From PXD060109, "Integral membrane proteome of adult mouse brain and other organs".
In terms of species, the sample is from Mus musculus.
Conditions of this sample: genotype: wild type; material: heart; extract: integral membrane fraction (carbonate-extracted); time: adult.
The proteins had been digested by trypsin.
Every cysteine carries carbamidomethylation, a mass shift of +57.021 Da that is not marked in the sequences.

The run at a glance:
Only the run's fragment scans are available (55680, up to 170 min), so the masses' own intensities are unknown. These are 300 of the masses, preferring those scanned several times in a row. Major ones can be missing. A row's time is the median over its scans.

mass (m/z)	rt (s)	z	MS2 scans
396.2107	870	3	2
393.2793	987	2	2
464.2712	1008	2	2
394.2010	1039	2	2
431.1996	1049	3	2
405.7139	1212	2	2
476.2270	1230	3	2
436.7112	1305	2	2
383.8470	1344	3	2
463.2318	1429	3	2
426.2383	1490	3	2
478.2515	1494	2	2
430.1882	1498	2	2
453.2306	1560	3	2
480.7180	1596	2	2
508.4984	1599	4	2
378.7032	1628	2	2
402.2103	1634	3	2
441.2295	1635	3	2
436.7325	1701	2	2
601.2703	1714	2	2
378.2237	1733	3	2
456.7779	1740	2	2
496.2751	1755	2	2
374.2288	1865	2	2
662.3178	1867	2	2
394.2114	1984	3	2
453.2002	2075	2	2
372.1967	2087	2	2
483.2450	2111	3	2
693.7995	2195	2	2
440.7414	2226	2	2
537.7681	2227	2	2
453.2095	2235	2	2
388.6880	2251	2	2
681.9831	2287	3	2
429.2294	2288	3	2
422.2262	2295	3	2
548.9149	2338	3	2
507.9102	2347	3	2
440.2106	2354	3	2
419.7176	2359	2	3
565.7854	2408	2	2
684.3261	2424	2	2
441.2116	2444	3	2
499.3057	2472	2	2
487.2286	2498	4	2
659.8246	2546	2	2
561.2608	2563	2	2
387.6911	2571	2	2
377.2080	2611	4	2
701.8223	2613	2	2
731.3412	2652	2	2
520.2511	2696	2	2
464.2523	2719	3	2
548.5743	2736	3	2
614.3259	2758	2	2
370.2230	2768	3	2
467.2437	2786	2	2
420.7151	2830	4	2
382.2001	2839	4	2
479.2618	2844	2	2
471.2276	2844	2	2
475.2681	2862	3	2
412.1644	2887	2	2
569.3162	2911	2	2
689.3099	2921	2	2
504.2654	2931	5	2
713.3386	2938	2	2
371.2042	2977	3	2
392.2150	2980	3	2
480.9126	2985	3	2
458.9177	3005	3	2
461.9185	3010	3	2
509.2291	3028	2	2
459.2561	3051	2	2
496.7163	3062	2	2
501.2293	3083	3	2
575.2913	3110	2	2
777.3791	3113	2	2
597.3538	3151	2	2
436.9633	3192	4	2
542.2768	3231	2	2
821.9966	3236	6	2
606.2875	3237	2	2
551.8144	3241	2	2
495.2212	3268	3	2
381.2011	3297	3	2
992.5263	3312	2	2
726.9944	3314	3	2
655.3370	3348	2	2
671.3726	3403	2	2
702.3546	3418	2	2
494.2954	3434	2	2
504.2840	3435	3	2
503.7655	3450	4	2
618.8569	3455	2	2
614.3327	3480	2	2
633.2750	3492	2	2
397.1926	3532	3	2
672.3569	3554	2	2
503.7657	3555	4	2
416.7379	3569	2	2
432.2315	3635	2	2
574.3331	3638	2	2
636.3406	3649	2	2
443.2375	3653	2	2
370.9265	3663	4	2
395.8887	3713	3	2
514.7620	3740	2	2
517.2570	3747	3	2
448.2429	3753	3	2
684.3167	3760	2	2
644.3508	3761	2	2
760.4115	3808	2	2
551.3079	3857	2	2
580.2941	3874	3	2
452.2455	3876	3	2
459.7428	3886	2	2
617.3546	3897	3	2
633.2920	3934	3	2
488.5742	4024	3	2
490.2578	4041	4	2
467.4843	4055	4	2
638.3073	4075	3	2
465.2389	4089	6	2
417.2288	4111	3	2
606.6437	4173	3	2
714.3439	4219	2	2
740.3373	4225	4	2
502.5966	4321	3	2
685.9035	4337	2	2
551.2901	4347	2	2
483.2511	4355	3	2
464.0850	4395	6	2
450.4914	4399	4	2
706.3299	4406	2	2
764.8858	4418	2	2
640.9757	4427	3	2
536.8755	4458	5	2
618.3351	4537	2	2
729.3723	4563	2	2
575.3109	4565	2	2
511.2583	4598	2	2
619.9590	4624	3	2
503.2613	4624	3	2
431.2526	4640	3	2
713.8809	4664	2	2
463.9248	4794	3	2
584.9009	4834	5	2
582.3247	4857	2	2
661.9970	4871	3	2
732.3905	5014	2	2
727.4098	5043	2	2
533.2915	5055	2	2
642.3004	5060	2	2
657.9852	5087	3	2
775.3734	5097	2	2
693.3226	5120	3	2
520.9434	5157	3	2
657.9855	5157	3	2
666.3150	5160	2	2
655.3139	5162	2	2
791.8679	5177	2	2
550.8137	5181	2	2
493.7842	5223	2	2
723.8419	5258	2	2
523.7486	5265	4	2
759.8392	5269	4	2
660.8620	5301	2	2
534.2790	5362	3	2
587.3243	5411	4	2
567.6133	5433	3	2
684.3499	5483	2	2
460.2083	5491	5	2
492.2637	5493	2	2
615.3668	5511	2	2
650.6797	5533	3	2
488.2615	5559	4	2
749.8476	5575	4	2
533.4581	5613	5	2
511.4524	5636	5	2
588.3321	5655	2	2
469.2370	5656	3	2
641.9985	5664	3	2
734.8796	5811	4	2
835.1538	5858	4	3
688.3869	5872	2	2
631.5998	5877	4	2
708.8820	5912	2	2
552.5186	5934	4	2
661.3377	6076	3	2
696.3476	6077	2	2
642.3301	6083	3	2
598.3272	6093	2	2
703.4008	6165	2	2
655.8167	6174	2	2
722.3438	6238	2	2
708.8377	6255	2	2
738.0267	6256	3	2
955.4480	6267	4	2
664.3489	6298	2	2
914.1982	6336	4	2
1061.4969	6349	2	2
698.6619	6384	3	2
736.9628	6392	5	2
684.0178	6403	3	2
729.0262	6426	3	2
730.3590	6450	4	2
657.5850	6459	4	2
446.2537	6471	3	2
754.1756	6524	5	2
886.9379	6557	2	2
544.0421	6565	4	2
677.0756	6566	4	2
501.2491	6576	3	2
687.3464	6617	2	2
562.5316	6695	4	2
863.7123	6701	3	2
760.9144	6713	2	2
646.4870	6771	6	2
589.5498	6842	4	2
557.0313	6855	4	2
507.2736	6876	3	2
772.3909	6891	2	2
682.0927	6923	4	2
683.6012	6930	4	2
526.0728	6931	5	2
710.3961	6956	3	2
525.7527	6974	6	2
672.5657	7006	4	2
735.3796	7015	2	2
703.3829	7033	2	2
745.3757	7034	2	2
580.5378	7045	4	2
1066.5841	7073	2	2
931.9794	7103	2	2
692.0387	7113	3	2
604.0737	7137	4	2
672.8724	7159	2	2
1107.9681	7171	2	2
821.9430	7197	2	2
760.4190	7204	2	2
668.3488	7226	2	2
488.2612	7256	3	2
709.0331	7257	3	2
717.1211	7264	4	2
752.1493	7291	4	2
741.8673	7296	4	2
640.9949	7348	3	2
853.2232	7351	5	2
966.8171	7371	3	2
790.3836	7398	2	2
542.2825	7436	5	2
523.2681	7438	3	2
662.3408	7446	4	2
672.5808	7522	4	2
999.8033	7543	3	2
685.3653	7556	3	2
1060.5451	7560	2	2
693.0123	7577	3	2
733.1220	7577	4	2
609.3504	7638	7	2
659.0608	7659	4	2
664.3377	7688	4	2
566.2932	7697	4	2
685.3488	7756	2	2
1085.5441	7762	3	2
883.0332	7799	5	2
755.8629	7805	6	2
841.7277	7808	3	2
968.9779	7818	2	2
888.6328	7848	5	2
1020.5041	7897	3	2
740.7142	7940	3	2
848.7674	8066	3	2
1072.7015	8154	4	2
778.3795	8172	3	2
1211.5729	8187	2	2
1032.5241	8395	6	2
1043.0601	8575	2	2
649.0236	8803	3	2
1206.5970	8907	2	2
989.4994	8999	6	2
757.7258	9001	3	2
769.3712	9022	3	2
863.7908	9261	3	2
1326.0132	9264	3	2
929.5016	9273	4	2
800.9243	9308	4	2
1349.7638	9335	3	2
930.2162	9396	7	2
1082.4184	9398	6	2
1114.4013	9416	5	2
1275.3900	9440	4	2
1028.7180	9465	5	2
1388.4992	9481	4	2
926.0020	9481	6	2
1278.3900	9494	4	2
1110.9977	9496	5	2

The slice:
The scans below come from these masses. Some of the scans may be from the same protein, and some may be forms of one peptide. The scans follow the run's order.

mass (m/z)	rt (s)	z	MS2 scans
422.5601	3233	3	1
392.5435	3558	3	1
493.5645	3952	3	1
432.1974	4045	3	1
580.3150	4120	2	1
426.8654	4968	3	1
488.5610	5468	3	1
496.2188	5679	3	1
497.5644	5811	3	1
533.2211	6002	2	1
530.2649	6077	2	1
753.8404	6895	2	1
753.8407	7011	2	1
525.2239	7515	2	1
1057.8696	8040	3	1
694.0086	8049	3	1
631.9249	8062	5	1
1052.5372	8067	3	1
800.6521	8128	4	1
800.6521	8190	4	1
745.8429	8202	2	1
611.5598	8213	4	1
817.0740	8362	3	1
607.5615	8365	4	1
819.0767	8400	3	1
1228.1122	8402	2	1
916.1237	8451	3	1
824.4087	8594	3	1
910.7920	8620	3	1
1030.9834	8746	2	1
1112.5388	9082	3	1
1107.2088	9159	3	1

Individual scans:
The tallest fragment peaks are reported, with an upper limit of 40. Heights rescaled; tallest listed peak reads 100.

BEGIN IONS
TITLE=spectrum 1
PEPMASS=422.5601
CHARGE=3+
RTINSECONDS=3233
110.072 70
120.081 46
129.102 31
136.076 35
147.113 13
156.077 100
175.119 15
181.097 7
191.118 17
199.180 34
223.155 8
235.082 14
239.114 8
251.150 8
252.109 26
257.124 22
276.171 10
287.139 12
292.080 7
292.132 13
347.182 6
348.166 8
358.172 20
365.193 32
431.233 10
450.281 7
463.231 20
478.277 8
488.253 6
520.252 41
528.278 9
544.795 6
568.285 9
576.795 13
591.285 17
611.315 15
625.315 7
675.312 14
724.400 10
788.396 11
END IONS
Candidate peptides:
#1 ILNHIM[Oxidation]AVTTH 99%
Protein: NADH dehydrogenase [ubiquinone] iron-sulfur protein 2, mitochondrial (Ndufs2, Q91WD5)
Matched peaks:
156.077 y1
257.124 y2
358.172 y3
528.278 y5
675.312 y6
788.396 y7
463.231 y8++
520.252 y9++
576.795 y10++
478.277 b4
239.114 y2-H2O
611.315 y6-CH4SO
724.400 y7-CH4SO
431.233 y8-CH4SO++
488.253 y9-CH4SO++
544.795 y10-CH4SO++
568.285 y10-NH3++
199.180 a2
450.281 a4
223.155 int. HI-CO
251.150 int. HI
252.109 int. NH
365.193 int. LNH
110.072 immonium H

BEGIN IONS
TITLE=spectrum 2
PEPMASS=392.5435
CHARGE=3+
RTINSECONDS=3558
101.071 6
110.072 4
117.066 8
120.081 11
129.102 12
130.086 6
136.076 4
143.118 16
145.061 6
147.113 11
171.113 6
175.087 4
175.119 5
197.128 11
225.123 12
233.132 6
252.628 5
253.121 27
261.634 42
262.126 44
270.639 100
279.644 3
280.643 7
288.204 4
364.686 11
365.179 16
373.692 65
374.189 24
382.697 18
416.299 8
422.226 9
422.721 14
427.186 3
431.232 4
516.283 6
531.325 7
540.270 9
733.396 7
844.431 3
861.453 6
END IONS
Candidate peptides:
#1 GSGIQW[Oxidation]DLRK 90%
Protein: NADH dehydrogenase [ubiquinone] iron-sulfur protein 2, mitochondrial (Ndufs2, Q91WD5)
Matched peaks:
147.113 y1
416.299 y3
531.325 y4
733.396 y5
861.453 y6
431.232 y6++
516.283 y8++
145.061 b2
129.102 y1-H2O
130.086 y1-NH3
844.431 y6-NH3
422.226 y6-H2O++
422.721 y6-NH3++
117.066 a2
101.071 immonium Q

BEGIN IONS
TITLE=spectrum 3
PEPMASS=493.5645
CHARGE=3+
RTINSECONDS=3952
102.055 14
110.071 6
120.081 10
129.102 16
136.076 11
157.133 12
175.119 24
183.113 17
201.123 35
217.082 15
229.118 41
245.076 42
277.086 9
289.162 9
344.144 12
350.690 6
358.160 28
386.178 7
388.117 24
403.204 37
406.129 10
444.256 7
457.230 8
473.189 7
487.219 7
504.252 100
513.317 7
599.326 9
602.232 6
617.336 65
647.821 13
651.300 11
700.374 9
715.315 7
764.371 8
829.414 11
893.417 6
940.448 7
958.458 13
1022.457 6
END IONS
Candidate peptides:
#1 IDEVEEM[Oxidation]LTNNR 99%
Protein: NADH dehydrogenase [ubiquinone] iron-sulfur protein 2, mitochondrial (Ndufs2, Q91WD5)
Matched peaks:
175.119 y1
289.162 y2
403.204 y3
504.252 y4
617.336 y5
764.371 y6
893.417 y7
1022.457 y8
229.118 b2
358.160 b3
457.230 b4
715.315 b6
386.178 y3-NH3
599.326 y5-H2O
700.374 y6-CH4SO
829.414 y7-CH4SO
958.458 y8-CH4SO
201.123 a2
217.082 int. DE-CO
245.076 int. DE
277.086 int. EM[Oxidation]
344.144 int. DEV
388.117 int. EEM[Oxidation]-H2O
406.129 int. EEM[Oxidation]
473.189 int. DEVE
102.055 immonium E

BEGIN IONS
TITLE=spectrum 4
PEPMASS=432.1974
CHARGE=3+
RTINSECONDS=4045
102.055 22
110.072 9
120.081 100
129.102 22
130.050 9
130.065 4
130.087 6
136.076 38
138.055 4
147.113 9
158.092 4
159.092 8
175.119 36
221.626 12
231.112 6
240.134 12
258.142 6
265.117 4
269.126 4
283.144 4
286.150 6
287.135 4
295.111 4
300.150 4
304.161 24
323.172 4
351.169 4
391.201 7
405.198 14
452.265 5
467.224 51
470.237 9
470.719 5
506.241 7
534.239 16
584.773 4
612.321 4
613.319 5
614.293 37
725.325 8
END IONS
Candidate peptides:
#1 EKM[Oxidation]FEFYER 99%
Protein: NADH dehydrogenase [ubiquinone] iron-sulfur protein 2, mitochondrial (Ndufs2, Q91WD5)
Matched peaks:
175.119 y1
304.161 y2
467.224 y3
614.293 y4
258.142 b2
158.092 y1-NH3
286.150 y2-H2O
287.135 y2-NH3
725.325 y5-H2O
240.134 b2-H2O
534.239 b4-H2O
102.055 a1
295.111 int. M[Oxidation]F
120.081 immonium F
136.076 immonium Y

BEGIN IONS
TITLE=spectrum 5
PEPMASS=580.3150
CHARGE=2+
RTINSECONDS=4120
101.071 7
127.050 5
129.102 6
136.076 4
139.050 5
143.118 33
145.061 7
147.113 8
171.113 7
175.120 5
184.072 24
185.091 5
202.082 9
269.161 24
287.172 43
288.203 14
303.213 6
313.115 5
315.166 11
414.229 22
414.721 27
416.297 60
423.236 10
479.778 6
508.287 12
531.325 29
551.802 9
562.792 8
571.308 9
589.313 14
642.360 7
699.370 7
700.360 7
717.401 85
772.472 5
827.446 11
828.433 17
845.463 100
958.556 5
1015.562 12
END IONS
Compared with scan 2, this peptide measures about 15.99 Da lighter. Shared peaks include scan 2's b2, y1, y3 and y4. Moved by the same mass, divided by the ion's charge: scan 2's y5 to 717.401, y6 to 845.463, y6++ to 423.236, y8++ to 508.287.
Candidate peptides:
#1 GSGIQWDLRK 99%
Protein: NADH dehydrogenase [ubiquinone] iron-sulfur protein 2, mitochondrial (Ndufs2, Q91WD5)
Matched peaks:
147.113 y1
303.213 y2
416.297 y3
531.325 y4
717.401 y5
845.463 y6
423.236 y6++
958.556 y7
479.778 y7++
1015.562 y8
508.287 y8++
551.802 y9++
145.061 b2
202.082 b3
315.166 b4
129.102 y1-H2O
827.446 y6-H2O
828.433 y6-NH3
414.229 y6-H2O++
414.721 y6-NH3++
127.050 b2-H2O
184.072 b3-H2O
287.172 a4
571.308 prec-H2O++
143.118 int. GI-CO
171.113 int. GI
101.071 immonium Q

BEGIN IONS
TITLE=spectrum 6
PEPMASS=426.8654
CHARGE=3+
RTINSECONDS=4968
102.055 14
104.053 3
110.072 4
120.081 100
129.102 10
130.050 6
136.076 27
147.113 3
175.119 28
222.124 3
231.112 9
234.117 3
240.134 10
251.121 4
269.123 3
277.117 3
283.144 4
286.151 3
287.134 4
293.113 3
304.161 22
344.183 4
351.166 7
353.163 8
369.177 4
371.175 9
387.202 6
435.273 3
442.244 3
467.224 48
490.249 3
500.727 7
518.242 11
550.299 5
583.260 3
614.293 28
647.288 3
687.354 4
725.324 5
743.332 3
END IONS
Compared with scan 4, the neutral mass is about 16.00 Da lighter. The peaks in common include that scan's y1, y2, y3 and y4.
Candidate peptides:
#1 EKMFEFYER 99%
Protein: NADH dehydrogenase [ubiquinone] iron-sulfur protein 2, mitochondrial (Ndufs2, Q91WD5)
Matched peaks:
175.119 y1
304.161 y2
467.224 y3
234.117 y3++
614.293 y4
743.332 y5
286.151 y2-H2O
287.134 y2-NH3
725.324 y5-H2O
240.134 b2-H2O
371.175 b3-H2O
518.242 b4-H2O
647.288 b5-H2O
102.055 a1
277.117 int. FE
293.113 int. YE
104.053 immonium M
120.081 immonium F
136.076 immonium Y

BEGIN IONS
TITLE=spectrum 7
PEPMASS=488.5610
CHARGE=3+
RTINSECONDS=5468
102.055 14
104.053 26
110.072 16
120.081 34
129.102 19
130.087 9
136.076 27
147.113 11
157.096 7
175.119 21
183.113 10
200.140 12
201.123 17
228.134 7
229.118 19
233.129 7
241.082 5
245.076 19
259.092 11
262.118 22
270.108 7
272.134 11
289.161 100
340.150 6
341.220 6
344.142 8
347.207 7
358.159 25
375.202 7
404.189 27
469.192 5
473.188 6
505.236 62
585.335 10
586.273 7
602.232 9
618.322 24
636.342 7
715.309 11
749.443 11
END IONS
Compared with scan 3, this peptide measures about 15.01 Da lighter. The peaks in common include that scan's b2, b3, b6, y1 and y2.
Candidate peptides:
#1 IDEVEEMLTN[Deamidated]NR 99%
Protein: NADH dehydrogenase [ubiquinone] iron-sulfur protein 2, mitochondrial (Ndufs2, Q91WD5)
Matched peaks:
175.119 y1
289.161 y2
404.189 y3
505.236 y4
618.322 y5
229.118 b2
358.159 b3
586.273 b5
715.309 b6
272.134 y2-NH3
340.150 b3-H2O
201.123 a2
241.082 int. EE-H2O
245.076 int. DE
259.092 int. EE
344.142 int. DEV
473.188 int. DEVE
102.055 immonium E
104.053 immonium M

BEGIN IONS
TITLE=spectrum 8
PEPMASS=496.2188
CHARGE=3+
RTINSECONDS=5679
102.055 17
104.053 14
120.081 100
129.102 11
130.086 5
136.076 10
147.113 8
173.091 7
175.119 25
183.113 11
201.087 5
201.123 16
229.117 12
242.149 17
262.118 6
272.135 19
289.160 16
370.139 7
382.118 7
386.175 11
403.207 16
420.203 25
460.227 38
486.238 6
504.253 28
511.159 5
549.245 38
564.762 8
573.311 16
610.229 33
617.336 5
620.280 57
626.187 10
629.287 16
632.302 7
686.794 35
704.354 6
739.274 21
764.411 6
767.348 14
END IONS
Against scan 3, this peptide measures about 7.96 Da heavier. Shared peaks include that scan's b2, y1, y2, y3, y4 and y5.
Candidate peptides:
#1 IDEVEEMLTNNR + an aluminium ion in place of three protons (+23.958 Da) (site open) 90%
Protein: NADH dehydrogenase [ubiquinone] iron-sulfur protein 2, mitochondrial (Ndufs2, Q91WD5)
Matched peaks:
175.119 y1
289.160 y2
403.207 y3
504.253 y4
617.336 y5
229.117 b2
610.229 b5
739.274 b6
272.135 y2-NH3
386.175 y3-NH3
486.238 y4-H2O
201.123 a2
382.118 int. EVE[Cation:Al]
511.159 int. EVE[Cation:Al]E
102.055 immonium E
104.053 immonium M

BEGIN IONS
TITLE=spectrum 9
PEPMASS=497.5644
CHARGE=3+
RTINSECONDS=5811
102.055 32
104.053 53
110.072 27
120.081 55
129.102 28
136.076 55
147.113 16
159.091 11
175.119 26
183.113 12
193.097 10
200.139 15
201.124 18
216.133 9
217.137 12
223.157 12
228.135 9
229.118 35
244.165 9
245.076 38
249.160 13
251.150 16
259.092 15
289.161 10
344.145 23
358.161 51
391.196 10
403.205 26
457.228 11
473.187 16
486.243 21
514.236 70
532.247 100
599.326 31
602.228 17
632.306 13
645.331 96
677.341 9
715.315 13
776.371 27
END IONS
Against scan 8, this peptide measures about 4.04 Da heavier. The peaks in common include scan 8's b2, y1, y2 and y3.
Candidate peptides:
#1 IDEVEEMLT[Formyl]NNR 90%
Protein: NADH dehydrogenase [ubiquinone] iron-sulfur protein 2, mitochondrial (Ndufs2, Q91WD5)
Matched peaks:
175.119 y1
289.161 y2
403.205 y3
532.247 y4
645.331 y5
776.371 y6
229.118 b2
358.161 b3
457.228 b4
715.315 b6
514.236 y4-H2O
201.124 a2
245.076 int. DE
259.092 int. EE
344.145 int. DEV
473.187 int. DEVE
102.055 immonium E
104.053 immonium M

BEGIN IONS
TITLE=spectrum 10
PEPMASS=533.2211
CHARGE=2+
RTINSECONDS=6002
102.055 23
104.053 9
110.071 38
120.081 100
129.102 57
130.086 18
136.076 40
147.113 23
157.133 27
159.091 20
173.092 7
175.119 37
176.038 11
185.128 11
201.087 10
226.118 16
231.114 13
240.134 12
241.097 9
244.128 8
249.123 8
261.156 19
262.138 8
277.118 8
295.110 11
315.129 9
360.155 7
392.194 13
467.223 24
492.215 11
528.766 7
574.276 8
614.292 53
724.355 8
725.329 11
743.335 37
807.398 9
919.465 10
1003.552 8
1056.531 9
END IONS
Relative to scan 4, this peptide measures about 229.14 Da lighter. Recurring here: that scan's y1, y3 and y4.
Candidate peptides:
#1 [Formyl]-M[Oxidation]FEFYER 90%
Protein: NADH dehydrogenase [ubiquinone] iron-sulfur protein 2, mitochondrial (Ndufs2, Q91WD5)
Matched peaks:
175.119 y1
467.223 y3
614.292 y4
743.335 y5
176.038 b1
725.329 y5-H2O
295.110 a2
249.123 int. FE-CO
277.118 int. FE
102.055 immonium E
104.053 immonium M
120.081 immonium F
136.076 immonium Y

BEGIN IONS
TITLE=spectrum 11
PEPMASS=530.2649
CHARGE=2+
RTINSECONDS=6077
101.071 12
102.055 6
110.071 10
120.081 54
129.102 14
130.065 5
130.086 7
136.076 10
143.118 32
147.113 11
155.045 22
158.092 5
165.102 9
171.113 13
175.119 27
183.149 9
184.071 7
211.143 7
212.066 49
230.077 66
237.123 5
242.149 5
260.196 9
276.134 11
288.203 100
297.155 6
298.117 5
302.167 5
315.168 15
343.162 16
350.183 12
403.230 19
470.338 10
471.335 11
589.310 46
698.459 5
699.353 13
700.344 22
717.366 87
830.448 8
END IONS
Candidate peptides:
#1 [Formyl]-GSGIQWDLR 85%
Protein: NADH dehydrogenase [ubiquinone] iron-sulfur protein 2, mitochondrial (Ndufs2, Q91WD5)
Matched peaks:
175.119 y1
288.203 y2
403.230 y3
589.310 y4
717.366 y5
830.448 y6
230.077 b3
343.162 b4
158.092 y1-NH3
699.353 y5-H2O
700.344 y5-NH3
350.183 y5-H2O++
155.045 b2-H2O
212.066 b3-H2O
315.168 a4
143.118 int. GI-CO
171.113 int. GI
242.149 int. IQ
101.071 immonium Q

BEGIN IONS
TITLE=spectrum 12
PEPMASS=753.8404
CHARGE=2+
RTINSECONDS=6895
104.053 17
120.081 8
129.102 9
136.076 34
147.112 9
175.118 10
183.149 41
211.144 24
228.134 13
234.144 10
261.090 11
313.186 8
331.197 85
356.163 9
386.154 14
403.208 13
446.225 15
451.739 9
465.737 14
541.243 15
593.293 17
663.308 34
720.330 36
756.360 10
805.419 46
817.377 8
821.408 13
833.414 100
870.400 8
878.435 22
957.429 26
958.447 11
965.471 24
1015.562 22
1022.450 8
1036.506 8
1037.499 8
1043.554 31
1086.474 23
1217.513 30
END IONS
Candidate peptides:
#1 [Formyl]-IDEVEEM[Oxidation]LTNNR 30%
Protein: NADH dehydrogenase [ubiquinone] iron-sulfur protein 2, mitochondrial (Ndufs2, Q91WD5), if the peptide is right
Matched peaks:
175.118 y1
403.208 y3
1022.450 y8
386.154 b3
1086.474 b9-H2O
104.053 immonium M

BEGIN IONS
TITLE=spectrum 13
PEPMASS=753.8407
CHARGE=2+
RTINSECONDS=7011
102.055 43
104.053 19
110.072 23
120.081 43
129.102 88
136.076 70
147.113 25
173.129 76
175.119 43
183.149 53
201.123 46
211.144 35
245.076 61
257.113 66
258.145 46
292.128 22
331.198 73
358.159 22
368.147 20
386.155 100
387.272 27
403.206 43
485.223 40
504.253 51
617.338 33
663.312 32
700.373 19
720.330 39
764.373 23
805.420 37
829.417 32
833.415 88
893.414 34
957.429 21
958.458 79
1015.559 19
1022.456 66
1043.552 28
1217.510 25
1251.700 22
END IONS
Against scan 3, the neutral mass is about 28.00 Da heavier. Recurring here: scan 3's y1, y3, y4, y5, y6, y7 and y8. Shifted by that mass: that scan's b2 to 257.113, b3 to 386.155, b4 to 485.223.
Candidate peptides:
#1 [Formyl]-IDEVEEM[Oxidation]LTNNR 85%
Protein: NADH dehydrogenase [ubiquinone] iron-sulfur protein 2, mitochondrial (Ndufs2, Q91WD5)
Matched peaks:
175.119 y1
403.206 y3
504.253 y4
617.338 y5
764.373 y6
893.414 y7
1022.456 y8
257.113 b2
386.155 b3
485.223 b4
700.373 y6-CH4SO
829.417 y7-CH4SO
958.458 y8-CH4SO
368.147 b3-H2O
358.159 a3
102.055 immonium E
104.053 immonium M

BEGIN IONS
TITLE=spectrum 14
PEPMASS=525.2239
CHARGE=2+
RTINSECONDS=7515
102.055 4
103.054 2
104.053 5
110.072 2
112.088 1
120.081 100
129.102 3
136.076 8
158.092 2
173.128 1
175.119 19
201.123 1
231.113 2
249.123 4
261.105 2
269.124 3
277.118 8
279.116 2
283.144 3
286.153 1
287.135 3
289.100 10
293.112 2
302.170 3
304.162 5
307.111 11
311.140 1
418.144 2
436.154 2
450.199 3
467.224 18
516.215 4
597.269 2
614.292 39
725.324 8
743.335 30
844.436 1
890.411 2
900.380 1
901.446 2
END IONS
Compared with scan 10, the neutral mass is about 15.99 Da lighter. Recurring here: that scan's y1, y3, y4 and y5.
Candidate peptides:
#1 [Formyl]-MFEFYER 85%
Protein: NADH dehydrogenase [ubiquinone] iron-sulfur protein 2, mitochondrial (Ndufs2, Q91WD5)
Matched peaks:
175.119 y1
304.162 y2
467.224 y3
614.292 y4
743.335 y5
890.411 y6
307.111 b2
436.154 b3
158.092 y1-NH3
286.153 y2-H2O
287.135 y2-NH3
450.199 y3-NH3
597.269 y4-NH3
725.324 y5-H2O
289.100 b2-H2O
418.144 b3-H2O
279.116 a2
516.215 prec-H2O++
249.123 int. FE-CO
277.118 int. FE
283.144 int. FY-CO
293.112 int. YE
311.140 int. FY
102.055 immonium E
104.053 immonium M
112.088 immonium R-NH3
120.081 immonium F
136.076 immonium Y

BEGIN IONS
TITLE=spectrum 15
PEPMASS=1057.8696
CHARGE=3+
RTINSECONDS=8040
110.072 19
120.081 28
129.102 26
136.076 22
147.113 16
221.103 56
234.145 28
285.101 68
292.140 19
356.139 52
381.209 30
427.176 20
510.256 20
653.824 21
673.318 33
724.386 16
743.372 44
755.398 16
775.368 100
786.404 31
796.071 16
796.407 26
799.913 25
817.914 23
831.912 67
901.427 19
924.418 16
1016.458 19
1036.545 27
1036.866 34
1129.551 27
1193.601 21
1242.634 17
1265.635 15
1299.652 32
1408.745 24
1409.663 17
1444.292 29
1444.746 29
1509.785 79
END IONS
Candidate peptides:
#1 M[Oxidation]HAAYIRPGGVHQDLPLGLLDDIYEFSK 99%
Protein: NADH dehydrogenase [ubiquinone] iron-sulfur protein 2, mitochondrial (Ndufs2, Q91WD5)
Matched peaks:
147.113 y1
234.145 y2
381.209 y3
510.256 y4
673.318 y5
786.404 y6
901.427 y7
1016.458 y8
1129.551 y9
1242.634 y10
1299.652 y11
1509.785 y13
755.398 y13++
1408.745 y25++
285.101 b2
356.139 b3
427.176 b4
653.824 b12++
775.368 b14++
831.912 b15++
1193.601 b22++
129.102 y1-H2O
221.103 b2-CH4SO
292.140 b3-CH4SO
110.072 immonium H
120.081 immonium F
136.076 immonium Y

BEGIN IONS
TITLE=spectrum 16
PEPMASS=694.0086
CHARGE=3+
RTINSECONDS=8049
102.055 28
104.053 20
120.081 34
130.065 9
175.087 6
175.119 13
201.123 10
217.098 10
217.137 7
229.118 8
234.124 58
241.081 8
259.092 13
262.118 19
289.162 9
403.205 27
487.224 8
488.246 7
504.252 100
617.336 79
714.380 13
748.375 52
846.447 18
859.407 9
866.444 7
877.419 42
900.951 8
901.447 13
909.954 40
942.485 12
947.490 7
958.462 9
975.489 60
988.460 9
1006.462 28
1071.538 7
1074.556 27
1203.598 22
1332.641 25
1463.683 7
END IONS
Compared with scan 9, the neutral mass is about 589.33 Da heavier. The peaks in common include that scan's y1, y2 and y3.
Candidate peptides:
#1 NFSLRIDEVEEMLTNNR 99%
Protein: NADH dehydrogenase [ubiquinone] iron-sulfur protein 2, mitochondrial (Ndufs2, Q91WD5)
Matched peaks:
175.119 y1
289.162 y2
403.205 y3
504.252 y4
617.336 y5
748.375 y6
877.419 y7
1006.462 y8
866.444 y14++
909.954 y15++
262.118 b2
846.447 b7
975.489 b8
488.246 b8++
1074.556 b9
1203.598 b10
1332.641 b11
1463.683 b12
487.224 y4-NH3
859.407 y7-H2O
988.460 y8-H2O
900.951 y15-H2O++
901.447 y15-NH3++
958.462 b8-NH3
234.124 a2
947.490 a8
201.123 int. SL
229.118 int. ID
241.081 int. EE-H2O
259.092 int. EE
102.055 immonium E
104.053 immonium M
120.081 immonium F

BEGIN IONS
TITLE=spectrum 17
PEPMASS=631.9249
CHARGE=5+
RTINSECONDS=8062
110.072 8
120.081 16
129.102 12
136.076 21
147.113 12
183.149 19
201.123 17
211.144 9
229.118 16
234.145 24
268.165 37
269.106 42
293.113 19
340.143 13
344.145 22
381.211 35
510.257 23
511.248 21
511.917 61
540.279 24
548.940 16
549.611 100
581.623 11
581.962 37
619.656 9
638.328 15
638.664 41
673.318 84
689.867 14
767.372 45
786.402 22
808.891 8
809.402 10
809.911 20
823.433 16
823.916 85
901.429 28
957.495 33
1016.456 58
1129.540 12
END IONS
Relative to scan 15, this peptide measures about 16.00 Da lighter. Recurring here: scan 15's y2, y3, y4, y5, y6, y7, y8 and y9. Moved by the same mass, divided by the ion's charge: scan 15's b2 to 269.106, b3 to 340.143, b14++ to 767.372, b15++ to 823.916.
Candidate peptides:
#1 MHAAYIRPGGVHQDLPLGLLDDIYEFSK 99%
Protein: NADH dehydrogenase [ubiquinone] iron-sulfur protein 2, mitochondrial (Ndufs2, Q91WD5)
Matched peaks:
147.113 y1
234.145 y2
381.211 y3
510.257 y4
673.318 y5
786.402 y6
901.429 y7
1016.456 y8
1129.540 y9
269.106 b2
340.143 b3
767.372 b14++
511.917 b14+++
823.916 b15++
549.611 b15+++
581.962 b16+++
619.656 b17+++
957.495 b18++
638.664 b18+++
129.102 y1-H2O
183.149 int. LP-CO
201.123 int. DL-CO
211.144 int. LP
229.118 int. DL
268.165 int. PLG
293.113 int. YE
344.145 int. LDD
110.072 immonium H
120.081 immonium F
136.076 immonium Y

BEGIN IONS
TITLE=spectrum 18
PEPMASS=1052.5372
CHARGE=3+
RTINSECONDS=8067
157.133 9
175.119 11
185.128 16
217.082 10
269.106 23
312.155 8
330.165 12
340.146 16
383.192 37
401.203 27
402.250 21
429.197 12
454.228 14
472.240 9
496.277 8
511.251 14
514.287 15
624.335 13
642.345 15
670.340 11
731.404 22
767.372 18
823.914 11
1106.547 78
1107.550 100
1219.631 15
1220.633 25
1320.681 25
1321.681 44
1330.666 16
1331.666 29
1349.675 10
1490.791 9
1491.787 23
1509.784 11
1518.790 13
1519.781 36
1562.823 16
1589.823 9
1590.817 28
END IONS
Same neutral mass as scan 17, at another charge and at about the same time. Recurring here: scan 17's b2, b3, b14++ and b15++.
Candidate peptides:
#1 MHAAYIRPGGVHQDLPLGLLDDIYEFSK 60%
Protein: NADH dehydrogenase [ubiquinone] iron-sulfur protein 2, mitochondrial (Ndufs2, Q91WD5), if the peptide is right
Matched peaks:
1509.784 y13
269.106 b2
340.146 b3
767.372 b14++
823.914 b15++

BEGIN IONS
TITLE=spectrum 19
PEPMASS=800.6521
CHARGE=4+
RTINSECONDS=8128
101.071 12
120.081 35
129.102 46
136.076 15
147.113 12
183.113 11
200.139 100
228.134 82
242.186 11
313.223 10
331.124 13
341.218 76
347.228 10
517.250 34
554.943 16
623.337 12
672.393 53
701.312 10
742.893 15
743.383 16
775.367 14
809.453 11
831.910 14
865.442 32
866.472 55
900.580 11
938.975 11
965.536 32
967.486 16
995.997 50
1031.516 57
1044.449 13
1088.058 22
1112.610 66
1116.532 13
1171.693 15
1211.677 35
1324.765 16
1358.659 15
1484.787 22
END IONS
Candidate peptides:
#1 M[Oxidation]HAAYIRPGGVHQDLPLGLLDDIYEFS[Formyl]K 20%
#2 MHAAYIRP[Oxidation]GGVHQDLPLGLLDDIYEFS[Formyl]K 15%
Protein: NADH dehydrogenase [ubiquinone] iron-sulfur protein 2, mitochondrial (Ndufs2, Q91WD5), if the peptide is right
Matched peaks for the first candidate:
147.113 y1
701.312 y5
1044.449 y8
775.367 b14++
517.250 b14+++
831.910 b15++
554.943 b15+++
129.102 y1-H2O
101.071 immonium Q
120.081 immonium F
136.076 immonium Y

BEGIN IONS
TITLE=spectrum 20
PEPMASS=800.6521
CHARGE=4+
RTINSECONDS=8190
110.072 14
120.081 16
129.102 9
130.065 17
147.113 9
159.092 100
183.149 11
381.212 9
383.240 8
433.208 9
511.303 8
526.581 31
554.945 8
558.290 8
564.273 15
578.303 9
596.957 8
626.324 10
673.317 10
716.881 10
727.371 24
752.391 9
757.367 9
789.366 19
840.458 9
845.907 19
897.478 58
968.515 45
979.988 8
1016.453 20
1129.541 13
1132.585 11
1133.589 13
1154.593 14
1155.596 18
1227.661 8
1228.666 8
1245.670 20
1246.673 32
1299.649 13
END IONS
Candidate peptides:
#1 [Formyl]-M[Oxidation]HAAYIRPGGVHQDLPLGLLDDIYEFSK 15%
#2 [Formyl]-MHAAYIRP[Oxidation]GGVHQDLPLGLLDDIYEFSK 10%
Protein: NADH dehydrogenase [ubiquinone] iron-sulfur protein 2, mitochondrial (Ndufs2, Q91WD5), if the peptide is right
Matched peaks for the first candidate:
147.113 y1
381.212 y3
673.317 y5
1016.453 y8
1129.541 y9
1299.649 y11
789.366 b14++
526.581 b14+++
845.907 b15++
564.273 b15+++
129.102 y1-H2O
1133.589 b11-CH4SO
110.072 immonium H
120.081 immonium F

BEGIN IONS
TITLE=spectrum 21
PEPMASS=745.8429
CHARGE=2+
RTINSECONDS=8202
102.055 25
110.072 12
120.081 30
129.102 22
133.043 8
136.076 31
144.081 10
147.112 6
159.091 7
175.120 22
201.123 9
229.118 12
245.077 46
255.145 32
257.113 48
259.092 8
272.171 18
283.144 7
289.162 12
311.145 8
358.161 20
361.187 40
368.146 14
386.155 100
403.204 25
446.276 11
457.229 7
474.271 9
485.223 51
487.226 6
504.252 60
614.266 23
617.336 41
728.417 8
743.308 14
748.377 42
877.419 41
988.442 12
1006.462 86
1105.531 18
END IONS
Same neutral mass as scan 9, at another charge, but 40 min later. A modification may sit on another residue here, which would move the fragments between the two sites. The peaks in common include that scan's y1, y2 and y3.
Candidate peptides:
#1 [Formyl]-IDEVEEMLTNNR 90%
Protein: NADH dehydrogenase [ubiquinone] iron-sulfur protein 2, mitochondrial (Ndufs2, Q91WD5)
Matched peaks:
175.120 y1
289.162 y2
403.204 y3
504.252 y4
617.336 y5
748.377 y6
877.419 y7
1006.462 y8
1105.531 y9
257.113 b2
386.155 b3
485.223 b4
614.266 b5
743.308 b6
487.226 y4-NH3
988.442 y8-H2O
368.146 b3-H2O
229.118 a2
358.161 a3
457.229 a4
245.077 int. DE
259.092 int. EE
102.055 immonium E

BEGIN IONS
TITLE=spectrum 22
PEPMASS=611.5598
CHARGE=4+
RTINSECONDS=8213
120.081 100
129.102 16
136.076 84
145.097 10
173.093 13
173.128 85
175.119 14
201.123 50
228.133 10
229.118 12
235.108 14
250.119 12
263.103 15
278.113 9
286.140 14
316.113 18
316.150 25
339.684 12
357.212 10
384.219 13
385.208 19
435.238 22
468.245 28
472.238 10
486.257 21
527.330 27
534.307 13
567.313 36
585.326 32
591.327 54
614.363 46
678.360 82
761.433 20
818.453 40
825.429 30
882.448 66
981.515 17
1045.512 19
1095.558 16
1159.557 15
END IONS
Candidate peptides:
#1 TVDIGVVTAEDALNYGFSGVM[Oxidation]LR 99%
Protein: NADH dehydrogenase [ubiquinone] iron-sulfur protein 2, mitochondrial (Ndufs2, Q91WD5)
Matched peaks:
175.119 y1
435.238 y3
534.307 y4
591.327 y5
678.360 y6
339.684 y6++
825.429 y7
882.448 y8
1045.512 y9
1159.557 y10
201.123 b2
316.150 b3
486.257 b5
585.326 b6
527.330 y5-CH4SO
614.363 y6-CH4SO
761.433 y7-CH4SO
818.453 y8-CH4SO
981.515 y9-CH4SO
1095.558 y10-CH4SO
468.245 b5-H2O
567.313 b6-H2O
173.128 a2
145.097 int. TA-CO
173.093 int. TA
228.133 int. LN
229.118 int. DI
235.108 int. FS
250.119 int. NY-CO
278.113 int. NY
286.140 int. DIG
316.113 int. AED
357.212 int. GVVT
385.208 int. VDIG
120.081 immonium F
136.076 immonium Y

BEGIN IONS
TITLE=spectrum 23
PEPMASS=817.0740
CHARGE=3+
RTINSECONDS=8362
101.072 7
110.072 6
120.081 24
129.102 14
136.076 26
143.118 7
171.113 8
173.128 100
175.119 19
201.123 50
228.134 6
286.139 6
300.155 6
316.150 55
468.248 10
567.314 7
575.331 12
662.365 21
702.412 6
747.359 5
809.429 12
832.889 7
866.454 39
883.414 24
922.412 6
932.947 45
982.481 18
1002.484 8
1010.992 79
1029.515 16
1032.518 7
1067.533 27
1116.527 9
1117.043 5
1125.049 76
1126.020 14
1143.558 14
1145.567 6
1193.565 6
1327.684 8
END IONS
Against scan 22, this peptide measures about 5.99 Da heavier. Recurring here: that scan's b2, b3 and y1.
Candidate peptides:
#1 TVDIGVVTAEDALNYGFSGVMLR + a sodium ion in place of a proton (+21.982 Da) (site open) 90%
Protein: NADH dehydrogenase [ubiquinone] iron-sulfur protein 2, mitochondrial (Ndufs2, Q91WD5)
Matched peaks:
175.119 y1
575.331 y5
662.365 y6
809.429 y7
866.454 y8
1029.515 y9
1143.558 y10
1327.684 y12
832.889 y15++
883.414 y16++
932.947 y17++
982.481 y18++
1010.992 y19++
1067.533 y20++
1125.049 y21++
201.123 b2
316.150 b3
1193.565 b12
1002.484 y19-NH3++
1116.527 y21-NH3++
468.248 b5-H2O
567.314 b6-H2O
173.128 a2
143.118 int. IG-CO
171.113 int. IG
228.134 int. LN
286.139 int. DIG
120.081 immonium F
136.076 immonium Y

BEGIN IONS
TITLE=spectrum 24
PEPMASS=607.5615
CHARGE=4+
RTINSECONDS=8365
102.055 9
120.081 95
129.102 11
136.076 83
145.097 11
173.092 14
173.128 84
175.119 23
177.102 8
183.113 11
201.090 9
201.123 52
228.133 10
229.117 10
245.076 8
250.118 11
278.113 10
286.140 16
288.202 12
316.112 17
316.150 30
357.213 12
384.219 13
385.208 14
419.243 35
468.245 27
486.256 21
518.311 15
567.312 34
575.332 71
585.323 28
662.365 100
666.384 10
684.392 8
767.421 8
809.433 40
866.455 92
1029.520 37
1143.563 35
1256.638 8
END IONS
Against scan 22, this peptide measures about 15.99 Da lighter. Recurring here: that scan's b2, b3, b5, b6 and y1. Moved by the same mass: that scan's y3 to 419.243, y4 to 518.311, y5 to 575.332, y6 to 662.365, y7 to 809.433.
Candidate peptides:
#1 TVDIGVVTAEDALNYGFSGVMLR 99%
Protein: NADH dehydrogenase [ubiquinone] iron-sulfur protein 2, mitochondrial (Ndufs2, Q91WD5)
Matched peaks:
175.119 y1
288.202 y2
419.243 y3
518.311 y4
575.332 y5
662.365 y6
809.433 y7
866.455 y8
1029.520 y9
1143.563 y10
1256.638 y11
201.123 b2
316.150 b3
486.256 b5
585.323 b6
684.392 b7
183.113 b2-H2O
468.245 b5-H2O
567.312 b6-H2O
666.384 b7-H2O
173.128 a2
145.097 int. TA-CO
173.092 int. TA
228.133 int. LN
229.117 int. DI
245.076 int. ED
250.118 int. NY-CO
278.113 int. NY
286.140 int. DIG
316.112 int. AED
357.213 int. GVVT
385.208 int. VDIG
102.055 immonium E
120.081 immonium F
136.076 immonium Y

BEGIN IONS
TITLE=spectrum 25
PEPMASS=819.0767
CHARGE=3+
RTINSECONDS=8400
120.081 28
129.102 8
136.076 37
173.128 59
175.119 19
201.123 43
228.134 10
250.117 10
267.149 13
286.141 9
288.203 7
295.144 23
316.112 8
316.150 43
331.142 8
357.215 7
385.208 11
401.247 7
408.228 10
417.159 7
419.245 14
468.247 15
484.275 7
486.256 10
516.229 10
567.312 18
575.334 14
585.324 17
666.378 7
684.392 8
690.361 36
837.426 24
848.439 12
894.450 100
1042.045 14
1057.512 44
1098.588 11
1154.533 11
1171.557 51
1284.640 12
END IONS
Compared with scan 24, the neutral mass is about 27.99 Da heavier. Recurring here: that scan's b3, b5, b6, b7, y1, y2, y3 and y5. Moved by the same mass: scan 24's y6 to 690.361, y7 to 837.426, y8 to 894.450, y9 to 1057.512, y10 to 1171.557.
Candidate peptides:
#1 TVDIGVVTAEDALNYGFS[Formyl]GVMLR 90%
Protein: NADH dehydrogenase [ubiquinone] iron-sulfur protein 2, mitochondrial (Ndufs2, Q91WD5)
Matched peaks:
175.119 y1
288.203 y2
419.245 y3
575.334 y5
690.361 y6
837.426 y7
894.450 y8
1057.512 y9
1171.557 y10
1284.640 y11
201.123 b2
316.150 b3
486.256 b5
585.324 b6
684.392 b7
1154.533 y10-NH3
468.247 b5-H2O
567.312 b6-H2O
666.378 b7-H2O
173.128 a2
228.134 int. LN
286.141 int. DIG
316.112 int. AED
357.215 int. GVVT
385.208 int. VDIG
417.159 int. TAED
120.081 immonium F
136.076 immonium Y

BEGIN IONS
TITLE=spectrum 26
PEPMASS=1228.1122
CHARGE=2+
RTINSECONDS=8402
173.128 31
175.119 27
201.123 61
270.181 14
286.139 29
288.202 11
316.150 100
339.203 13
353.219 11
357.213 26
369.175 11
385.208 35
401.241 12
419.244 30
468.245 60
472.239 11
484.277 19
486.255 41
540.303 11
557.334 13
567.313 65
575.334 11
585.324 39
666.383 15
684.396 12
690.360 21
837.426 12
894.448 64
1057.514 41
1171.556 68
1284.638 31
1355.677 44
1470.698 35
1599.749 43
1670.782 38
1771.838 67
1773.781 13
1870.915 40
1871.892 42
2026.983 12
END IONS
Same neutral mass as scan 25, in a different charge state and at about the same time. Recurring here: that scan's y3, y5, y6, y7, y8, y9, y10 and y11.
Candidate peptides:
#1 TVDIGVVTAEDALNYGFS[Formyl]GVMLR 90%
Protein: NADH dehydrogenase [ubiquinone] iron-sulfur protein 2, mitochondrial (Ndufs2, Q91WD5)
Matched peaks:
175.119 y1
288.202 y2
419.244 y3
575.334 y5
690.360 y6
837.426 y7
894.448 y8
1057.514 y9
1171.556 y10
1284.638 y11
1355.677 y12
1470.698 y13
1599.749 y14
1670.782 y15
1771.838 y16
1870.915 y17
2026.983 y19
201.123 b2
316.150 b3
486.255 b5
585.324 b6
684.396 b7
468.245 b5-H2O
567.313 b6-H2O
666.383 b7-H2O
173.128 a2
270.181 int. IGV
286.139 int. DIG
357.213 int. GVVT
385.208 int. VDIG

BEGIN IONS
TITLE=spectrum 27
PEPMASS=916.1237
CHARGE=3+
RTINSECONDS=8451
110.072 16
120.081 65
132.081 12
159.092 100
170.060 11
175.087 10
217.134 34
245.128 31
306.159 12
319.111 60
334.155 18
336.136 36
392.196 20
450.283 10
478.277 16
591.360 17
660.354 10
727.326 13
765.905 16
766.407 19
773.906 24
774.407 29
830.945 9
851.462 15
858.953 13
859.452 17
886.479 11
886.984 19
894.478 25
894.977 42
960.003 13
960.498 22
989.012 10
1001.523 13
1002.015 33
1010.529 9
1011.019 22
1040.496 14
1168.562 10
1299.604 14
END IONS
Candidate peptides:
#1 ILNHIM[Oxidation]AVTTHALDIGAMTPFFWM 80%
#2 ILNHIMAVTTHALDIGAM[Oxidation]TPFFWM 5%
Protein: NADH dehydrogenase [ubiquinone] iron-sulfur protein 2, mitochondrial (Ndufs2, Q91WD5)
Matched peaks for the first candidate:
336.136 y2
727.326 y5
478.277 b4
591.360 b5
773.906 b14++
858.953 b16++
894.478 b17++
960.003 b18++
1010.529 b19++
1001.523 b19-H2O++
1002.015 b19-NH3++
450.283 a4
217.134 int. PF-CO
245.128 int. PF
306.159 int. FW-CO
334.155 int. FW
392.196 int. PFF
110.072 immonium H
120.081 immonium F
159.092 immonium W
774.407 b14++ isotope
859.452 b16++ isotope
894.977 b17++ isotope
960.498 b18++ isotope

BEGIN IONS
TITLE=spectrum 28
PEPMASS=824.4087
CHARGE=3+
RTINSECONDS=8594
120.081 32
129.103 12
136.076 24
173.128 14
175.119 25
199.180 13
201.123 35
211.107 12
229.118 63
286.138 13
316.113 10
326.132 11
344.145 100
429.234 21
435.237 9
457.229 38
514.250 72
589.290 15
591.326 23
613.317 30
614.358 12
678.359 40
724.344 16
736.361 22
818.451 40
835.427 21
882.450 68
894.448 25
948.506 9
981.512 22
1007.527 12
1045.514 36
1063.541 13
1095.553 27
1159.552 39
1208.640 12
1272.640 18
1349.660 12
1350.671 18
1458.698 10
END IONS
Relative to scan 26, this peptide measures about 15.99 Da heavier. Shared peaks include that scan's y1. Shifted by that mass: scan 26's y3 to 435.237, y5 to 591.326.
Candidate peptides:
#1 [Formyl]-TVDIGVVTAEDALNYGFSGVM[Oxidation]LR 85%
Protein: NADH dehydrogenase [ubiquinone] iron-sulfur protein 2, mitochondrial (Ndufs2, Q91WD5)
Matched peaks:
175.119 y1
435.237 y3
591.326 y5
678.359 y6
882.450 y8
1045.514 y9
1159.552 y10
1272.640 y11
1458.698 y13
229.118 b2
344.145 b3
457.229 b4
514.250 b5
613.317 b6
614.358 y6-CH4SO
818.451 y8-CH4SO
981.512 y9-CH4SO
1095.553 y10-CH4SO
1208.640 y11-CH4SO
211.107 b2-H2O
326.132 b3-H2O
201.123 a2
429.234 a4
286.138 int. DIG
316.113 int. AED
120.081 immonium F
136.076 immonium Y

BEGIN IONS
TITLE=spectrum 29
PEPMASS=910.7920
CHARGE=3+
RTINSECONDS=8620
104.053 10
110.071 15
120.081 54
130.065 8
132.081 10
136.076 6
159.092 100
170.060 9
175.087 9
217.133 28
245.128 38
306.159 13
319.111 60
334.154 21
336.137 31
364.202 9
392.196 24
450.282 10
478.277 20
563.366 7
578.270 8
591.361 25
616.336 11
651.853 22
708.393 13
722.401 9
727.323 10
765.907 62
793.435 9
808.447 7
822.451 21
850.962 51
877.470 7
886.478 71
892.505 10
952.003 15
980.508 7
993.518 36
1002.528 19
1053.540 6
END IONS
Candidate peptides:
#1 ILNHIMAVTTHALDIGAMTPFFWM 99%
Protein: NADH dehydrogenase [ubiquinone] iron-sulfur protein 2, mitochondrial (Ndufs2, Q91WD5)
Matched peaks:
336.137 y2
727.323 y5
478.277 b4
591.361 b5
722.401 b6
793.435 b7
892.505 b8
616.336 b11++
651.853 b12++
708.393 b13++
765.907 b14++
822.451 b15++
850.962 b16++
886.478 b17++
952.003 b18++
1002.528 b19++
877.470 b17-H2O++
993.518 b19-H2O++
450.282 a4
563.366 a5
217.133 int. PF-CO
245.128 int. PF
306.159 int. FW-CO
334.154 int. FW
392.196 int. PFF
104.053 immonium M
110.071 immonium H
120.081 immonium F
159.092 immonium W

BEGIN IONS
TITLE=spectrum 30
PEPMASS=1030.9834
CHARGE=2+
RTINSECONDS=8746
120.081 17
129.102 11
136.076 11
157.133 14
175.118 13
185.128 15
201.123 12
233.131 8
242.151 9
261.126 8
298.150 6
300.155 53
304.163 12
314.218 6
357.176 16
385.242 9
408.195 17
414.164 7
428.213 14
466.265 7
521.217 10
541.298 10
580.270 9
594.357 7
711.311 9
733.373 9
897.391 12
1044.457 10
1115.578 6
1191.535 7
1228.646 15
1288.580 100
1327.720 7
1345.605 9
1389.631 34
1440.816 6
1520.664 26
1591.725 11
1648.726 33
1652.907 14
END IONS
Candidate peptides:
#1 ALDIGAMTPFFWMFEER 99%
Protein: NADH dehydrogenase [ubiquinone] iron-sulfur protein 2, mitochondrial (Ndufs2, Q91WD5)
Matched peaks:
175.118 y1
304.163 y2
580.270 y4
711.311 y5
897.391 y6
1044.457 y7
1191.535 y8
1288.580 y9
1389.631 y10
1520.664 y11
1648.726 y13
185.128 b2
300.155 b3
541.298 b6
157.133 a2
242.151 int. IGA
357.176 int. DIGA
120.081 immonium F

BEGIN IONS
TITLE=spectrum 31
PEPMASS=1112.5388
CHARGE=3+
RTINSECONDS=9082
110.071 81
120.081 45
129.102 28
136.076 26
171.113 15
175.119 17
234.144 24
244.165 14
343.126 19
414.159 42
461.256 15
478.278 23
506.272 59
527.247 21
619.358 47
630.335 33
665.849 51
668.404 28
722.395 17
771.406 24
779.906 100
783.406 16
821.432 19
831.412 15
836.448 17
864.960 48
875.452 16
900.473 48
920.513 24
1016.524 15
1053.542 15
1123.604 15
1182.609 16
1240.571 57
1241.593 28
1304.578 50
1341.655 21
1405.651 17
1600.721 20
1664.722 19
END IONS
Candidate peptides:
#1 [Formyl]-ILNHIMAVTTHALDIGAMTPFFWM[Oxidation]FEER 70%
#2 [Formyl]-ILNHIMAVTTHALDIGAMTPFFW[Oxidation]MFEER 5%
Protein: NADH dehydrogenase [ubiquinone] iron-sulfur protein 2, mitochondrial (Ndufs2, Q91WD5), if the peptide is right
Matched peaks for the first candidate:
175.119 y1
1304.578 y9
1664.722 y13
506.272 b4
619.358 b5
821.432 b7
920.513 b8
630.335 b11++
665.849 b12++
722.395 b13++
779.906 b14++
836.448 b15++
864.960 b16++
900.473 b17++
1016.524 b19++
1600.721 y13-CH4SO
478.278 a4
171.113 int. AV
110.071 immonium H
120.081 immonium F

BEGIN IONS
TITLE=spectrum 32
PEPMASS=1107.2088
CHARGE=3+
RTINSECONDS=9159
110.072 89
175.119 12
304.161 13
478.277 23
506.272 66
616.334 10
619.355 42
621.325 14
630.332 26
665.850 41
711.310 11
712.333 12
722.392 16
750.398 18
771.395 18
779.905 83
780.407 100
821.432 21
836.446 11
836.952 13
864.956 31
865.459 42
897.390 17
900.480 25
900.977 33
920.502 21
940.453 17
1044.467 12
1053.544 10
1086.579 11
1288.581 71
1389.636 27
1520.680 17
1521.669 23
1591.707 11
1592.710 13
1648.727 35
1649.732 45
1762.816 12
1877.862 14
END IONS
Relative to scan 30, the neutral mass is about 1258.65 Da heavier. Shared peaks include scan 30's y2, y5, y6, y7, y9, y10, y11 and y13.
Candidate peptides:
#1 [Formyl]-ILNHIMAVTTHALDIGAMTPFFWMFEER 85%
Protein: NADH dehydrogenase [ubiquinone] iron-sulfur protein 2, mitochondrial (Ndufs2, Q91WD5)
Matched peaks:
175.119 y1
304.161 y2
711.310 y5
897.390 y6
1044.467 y7
1288.581 y9
1389.636 y10
1520.680 y11
1591.707 y12
1648.727 y13
506.272 b4
619.355 b5
750.398 b6
821.432 b7
920.502 b8
630.332 b11++
665.850 b12++
722.392 b13++
779.905 b14++
836.446 b15++
864.956 b16++
900.480 b17++
621.325 b11-H2O++
771.395 b14-NH3++
478.277 a4
110.072 immonium H
780.407 b14++ isotope
836.952 b15++ isotope
865.459 b16++ isotope
900.977 b17++ isotope
1592.710 y12 isotope
1649.732 y13 isotope

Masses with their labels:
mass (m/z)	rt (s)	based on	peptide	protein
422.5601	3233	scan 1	ILNHIM[Oxidation]AVTTH	Ndufs2
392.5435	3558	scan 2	GSGIQW[Oxidation]DLRK	Ndufs2
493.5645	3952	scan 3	IDEVEEM[Oxidation]LTNNR	Ndufs2
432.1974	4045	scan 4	EKM[Oxidation]FEFYER	Ndufs2
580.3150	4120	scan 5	GSGIQWDLRK	Ndufs2
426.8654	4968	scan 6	EKMFEFYER	Ndufs2
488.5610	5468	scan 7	IDEVEEMLTN[Deamidated]NR	Ndufs2
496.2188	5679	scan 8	IDEVEEMLTNNR, carrying an aluminium ion in place of three protons (+23.958 Da) at an undetermined site	Ndufs2
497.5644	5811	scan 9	IDEVEEMLT[Formyl]NNR	Ndufs2
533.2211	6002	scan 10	[Formyl]-M[Oxidation]FEFYER	Ndufs2
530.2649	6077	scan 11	[Formyl]-GSGIQWDLR	Ndufs2
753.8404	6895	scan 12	[Formyl]-IDEVEEM[Oxidation]LTNNR (only a guess)	Ndufs2, if the peptide is right
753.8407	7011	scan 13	[Formyl]-IDEVEEM[Oxidation]LTNNR	Ndufs2
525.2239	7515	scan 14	[Formyl]-MFEFYER	Ndufs2
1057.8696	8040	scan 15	M[Oxidation]HAAYIRPGGVHQDLPLGLLDDIYEFSK	Ndufs2
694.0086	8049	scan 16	NFSLRIDEVEEMLTNNR	Ndufs2
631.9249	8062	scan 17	MHAAYIRPGGVHQDLPLGLLDDIYEFSK	Ndufs2
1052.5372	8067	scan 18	MHAAYIRPGGVHQDLPLGLLDDIYEFSK (uncertain)	Ndufs2, if the peptide is right
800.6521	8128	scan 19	M[Oxidation]HAAYIRPGGVHQDLPLGLLDDIYEFS[Formyl]K (only a guess)	Ndufs2, if the peptide is right
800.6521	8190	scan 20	[Formyl]-M[Oxidation]HAAYIRPGGVHQDLPLGLLDDIYEFSK (only a guess)	Ndufs2, if the peptide is right
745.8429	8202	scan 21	[Formyl]-IDEVEEMLTNNR	Ndufs2
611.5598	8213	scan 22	TVDIGVVTAEDALNYGFSGVM[Oxidation]LR	Ndufs2
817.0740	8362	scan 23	TVDIGVVTAEDALNYGFSGVMLR, carrying a sodium ion in place of a proton (+21.982 Da) at an undetermined site	Ndufs2
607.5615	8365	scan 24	TVDIGVVTAEDALNYGFSGVMLR	Ndufs2
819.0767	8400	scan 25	TVDIGVVTAEDALNYGFS[Formyl]GVMLR	Ndufs2
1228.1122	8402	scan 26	TVDIGVVTAEDALNYGFS[Formyl]GVMLR	Ndufs2
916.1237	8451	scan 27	ILNHIM[Oxidation]AVTTHALDIGAMTPFFWM (site uncertain)	Ndufs2
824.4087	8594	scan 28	[Formyl]-TVDIGVVTAEDALNYGFSGVM[Oxidation]LR	Ndufs2
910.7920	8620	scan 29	ILNHIMAVTTHALDIGAMTPFFWM	Ndufs2
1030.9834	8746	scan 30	ALDIGAMTPFFWMFEER	Ndufs2
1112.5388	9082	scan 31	[Formyl]-ILNHIMAVTTHALDIGAMTPFFWM[Oxidation]FEER (uncertain)	Ndufs2, if the peptide is right
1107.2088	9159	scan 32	[Formyl]-ILNHIMAVTTHALDIGAMTPFFWMFEER	Ndufs2

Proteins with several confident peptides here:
- Scans 1, 2, 3, 4, 5, 6, 7, 8, 9, 10, 11, 13, 14, 15, 16, 17, 21, 22, 23, 24, 25, 26, 27, 28, 29, 30 and 32: 12 peptides of NADH dehydrogenase [ubiquinone] iron-sulfur protein 2, mitochondrial (Ndufs2, Q91WD5). These scans cover residues 180-216, 222-266 and 272-304 of its 463 residues. Scans 12, 18, 19, 20 and 31 may belong here too.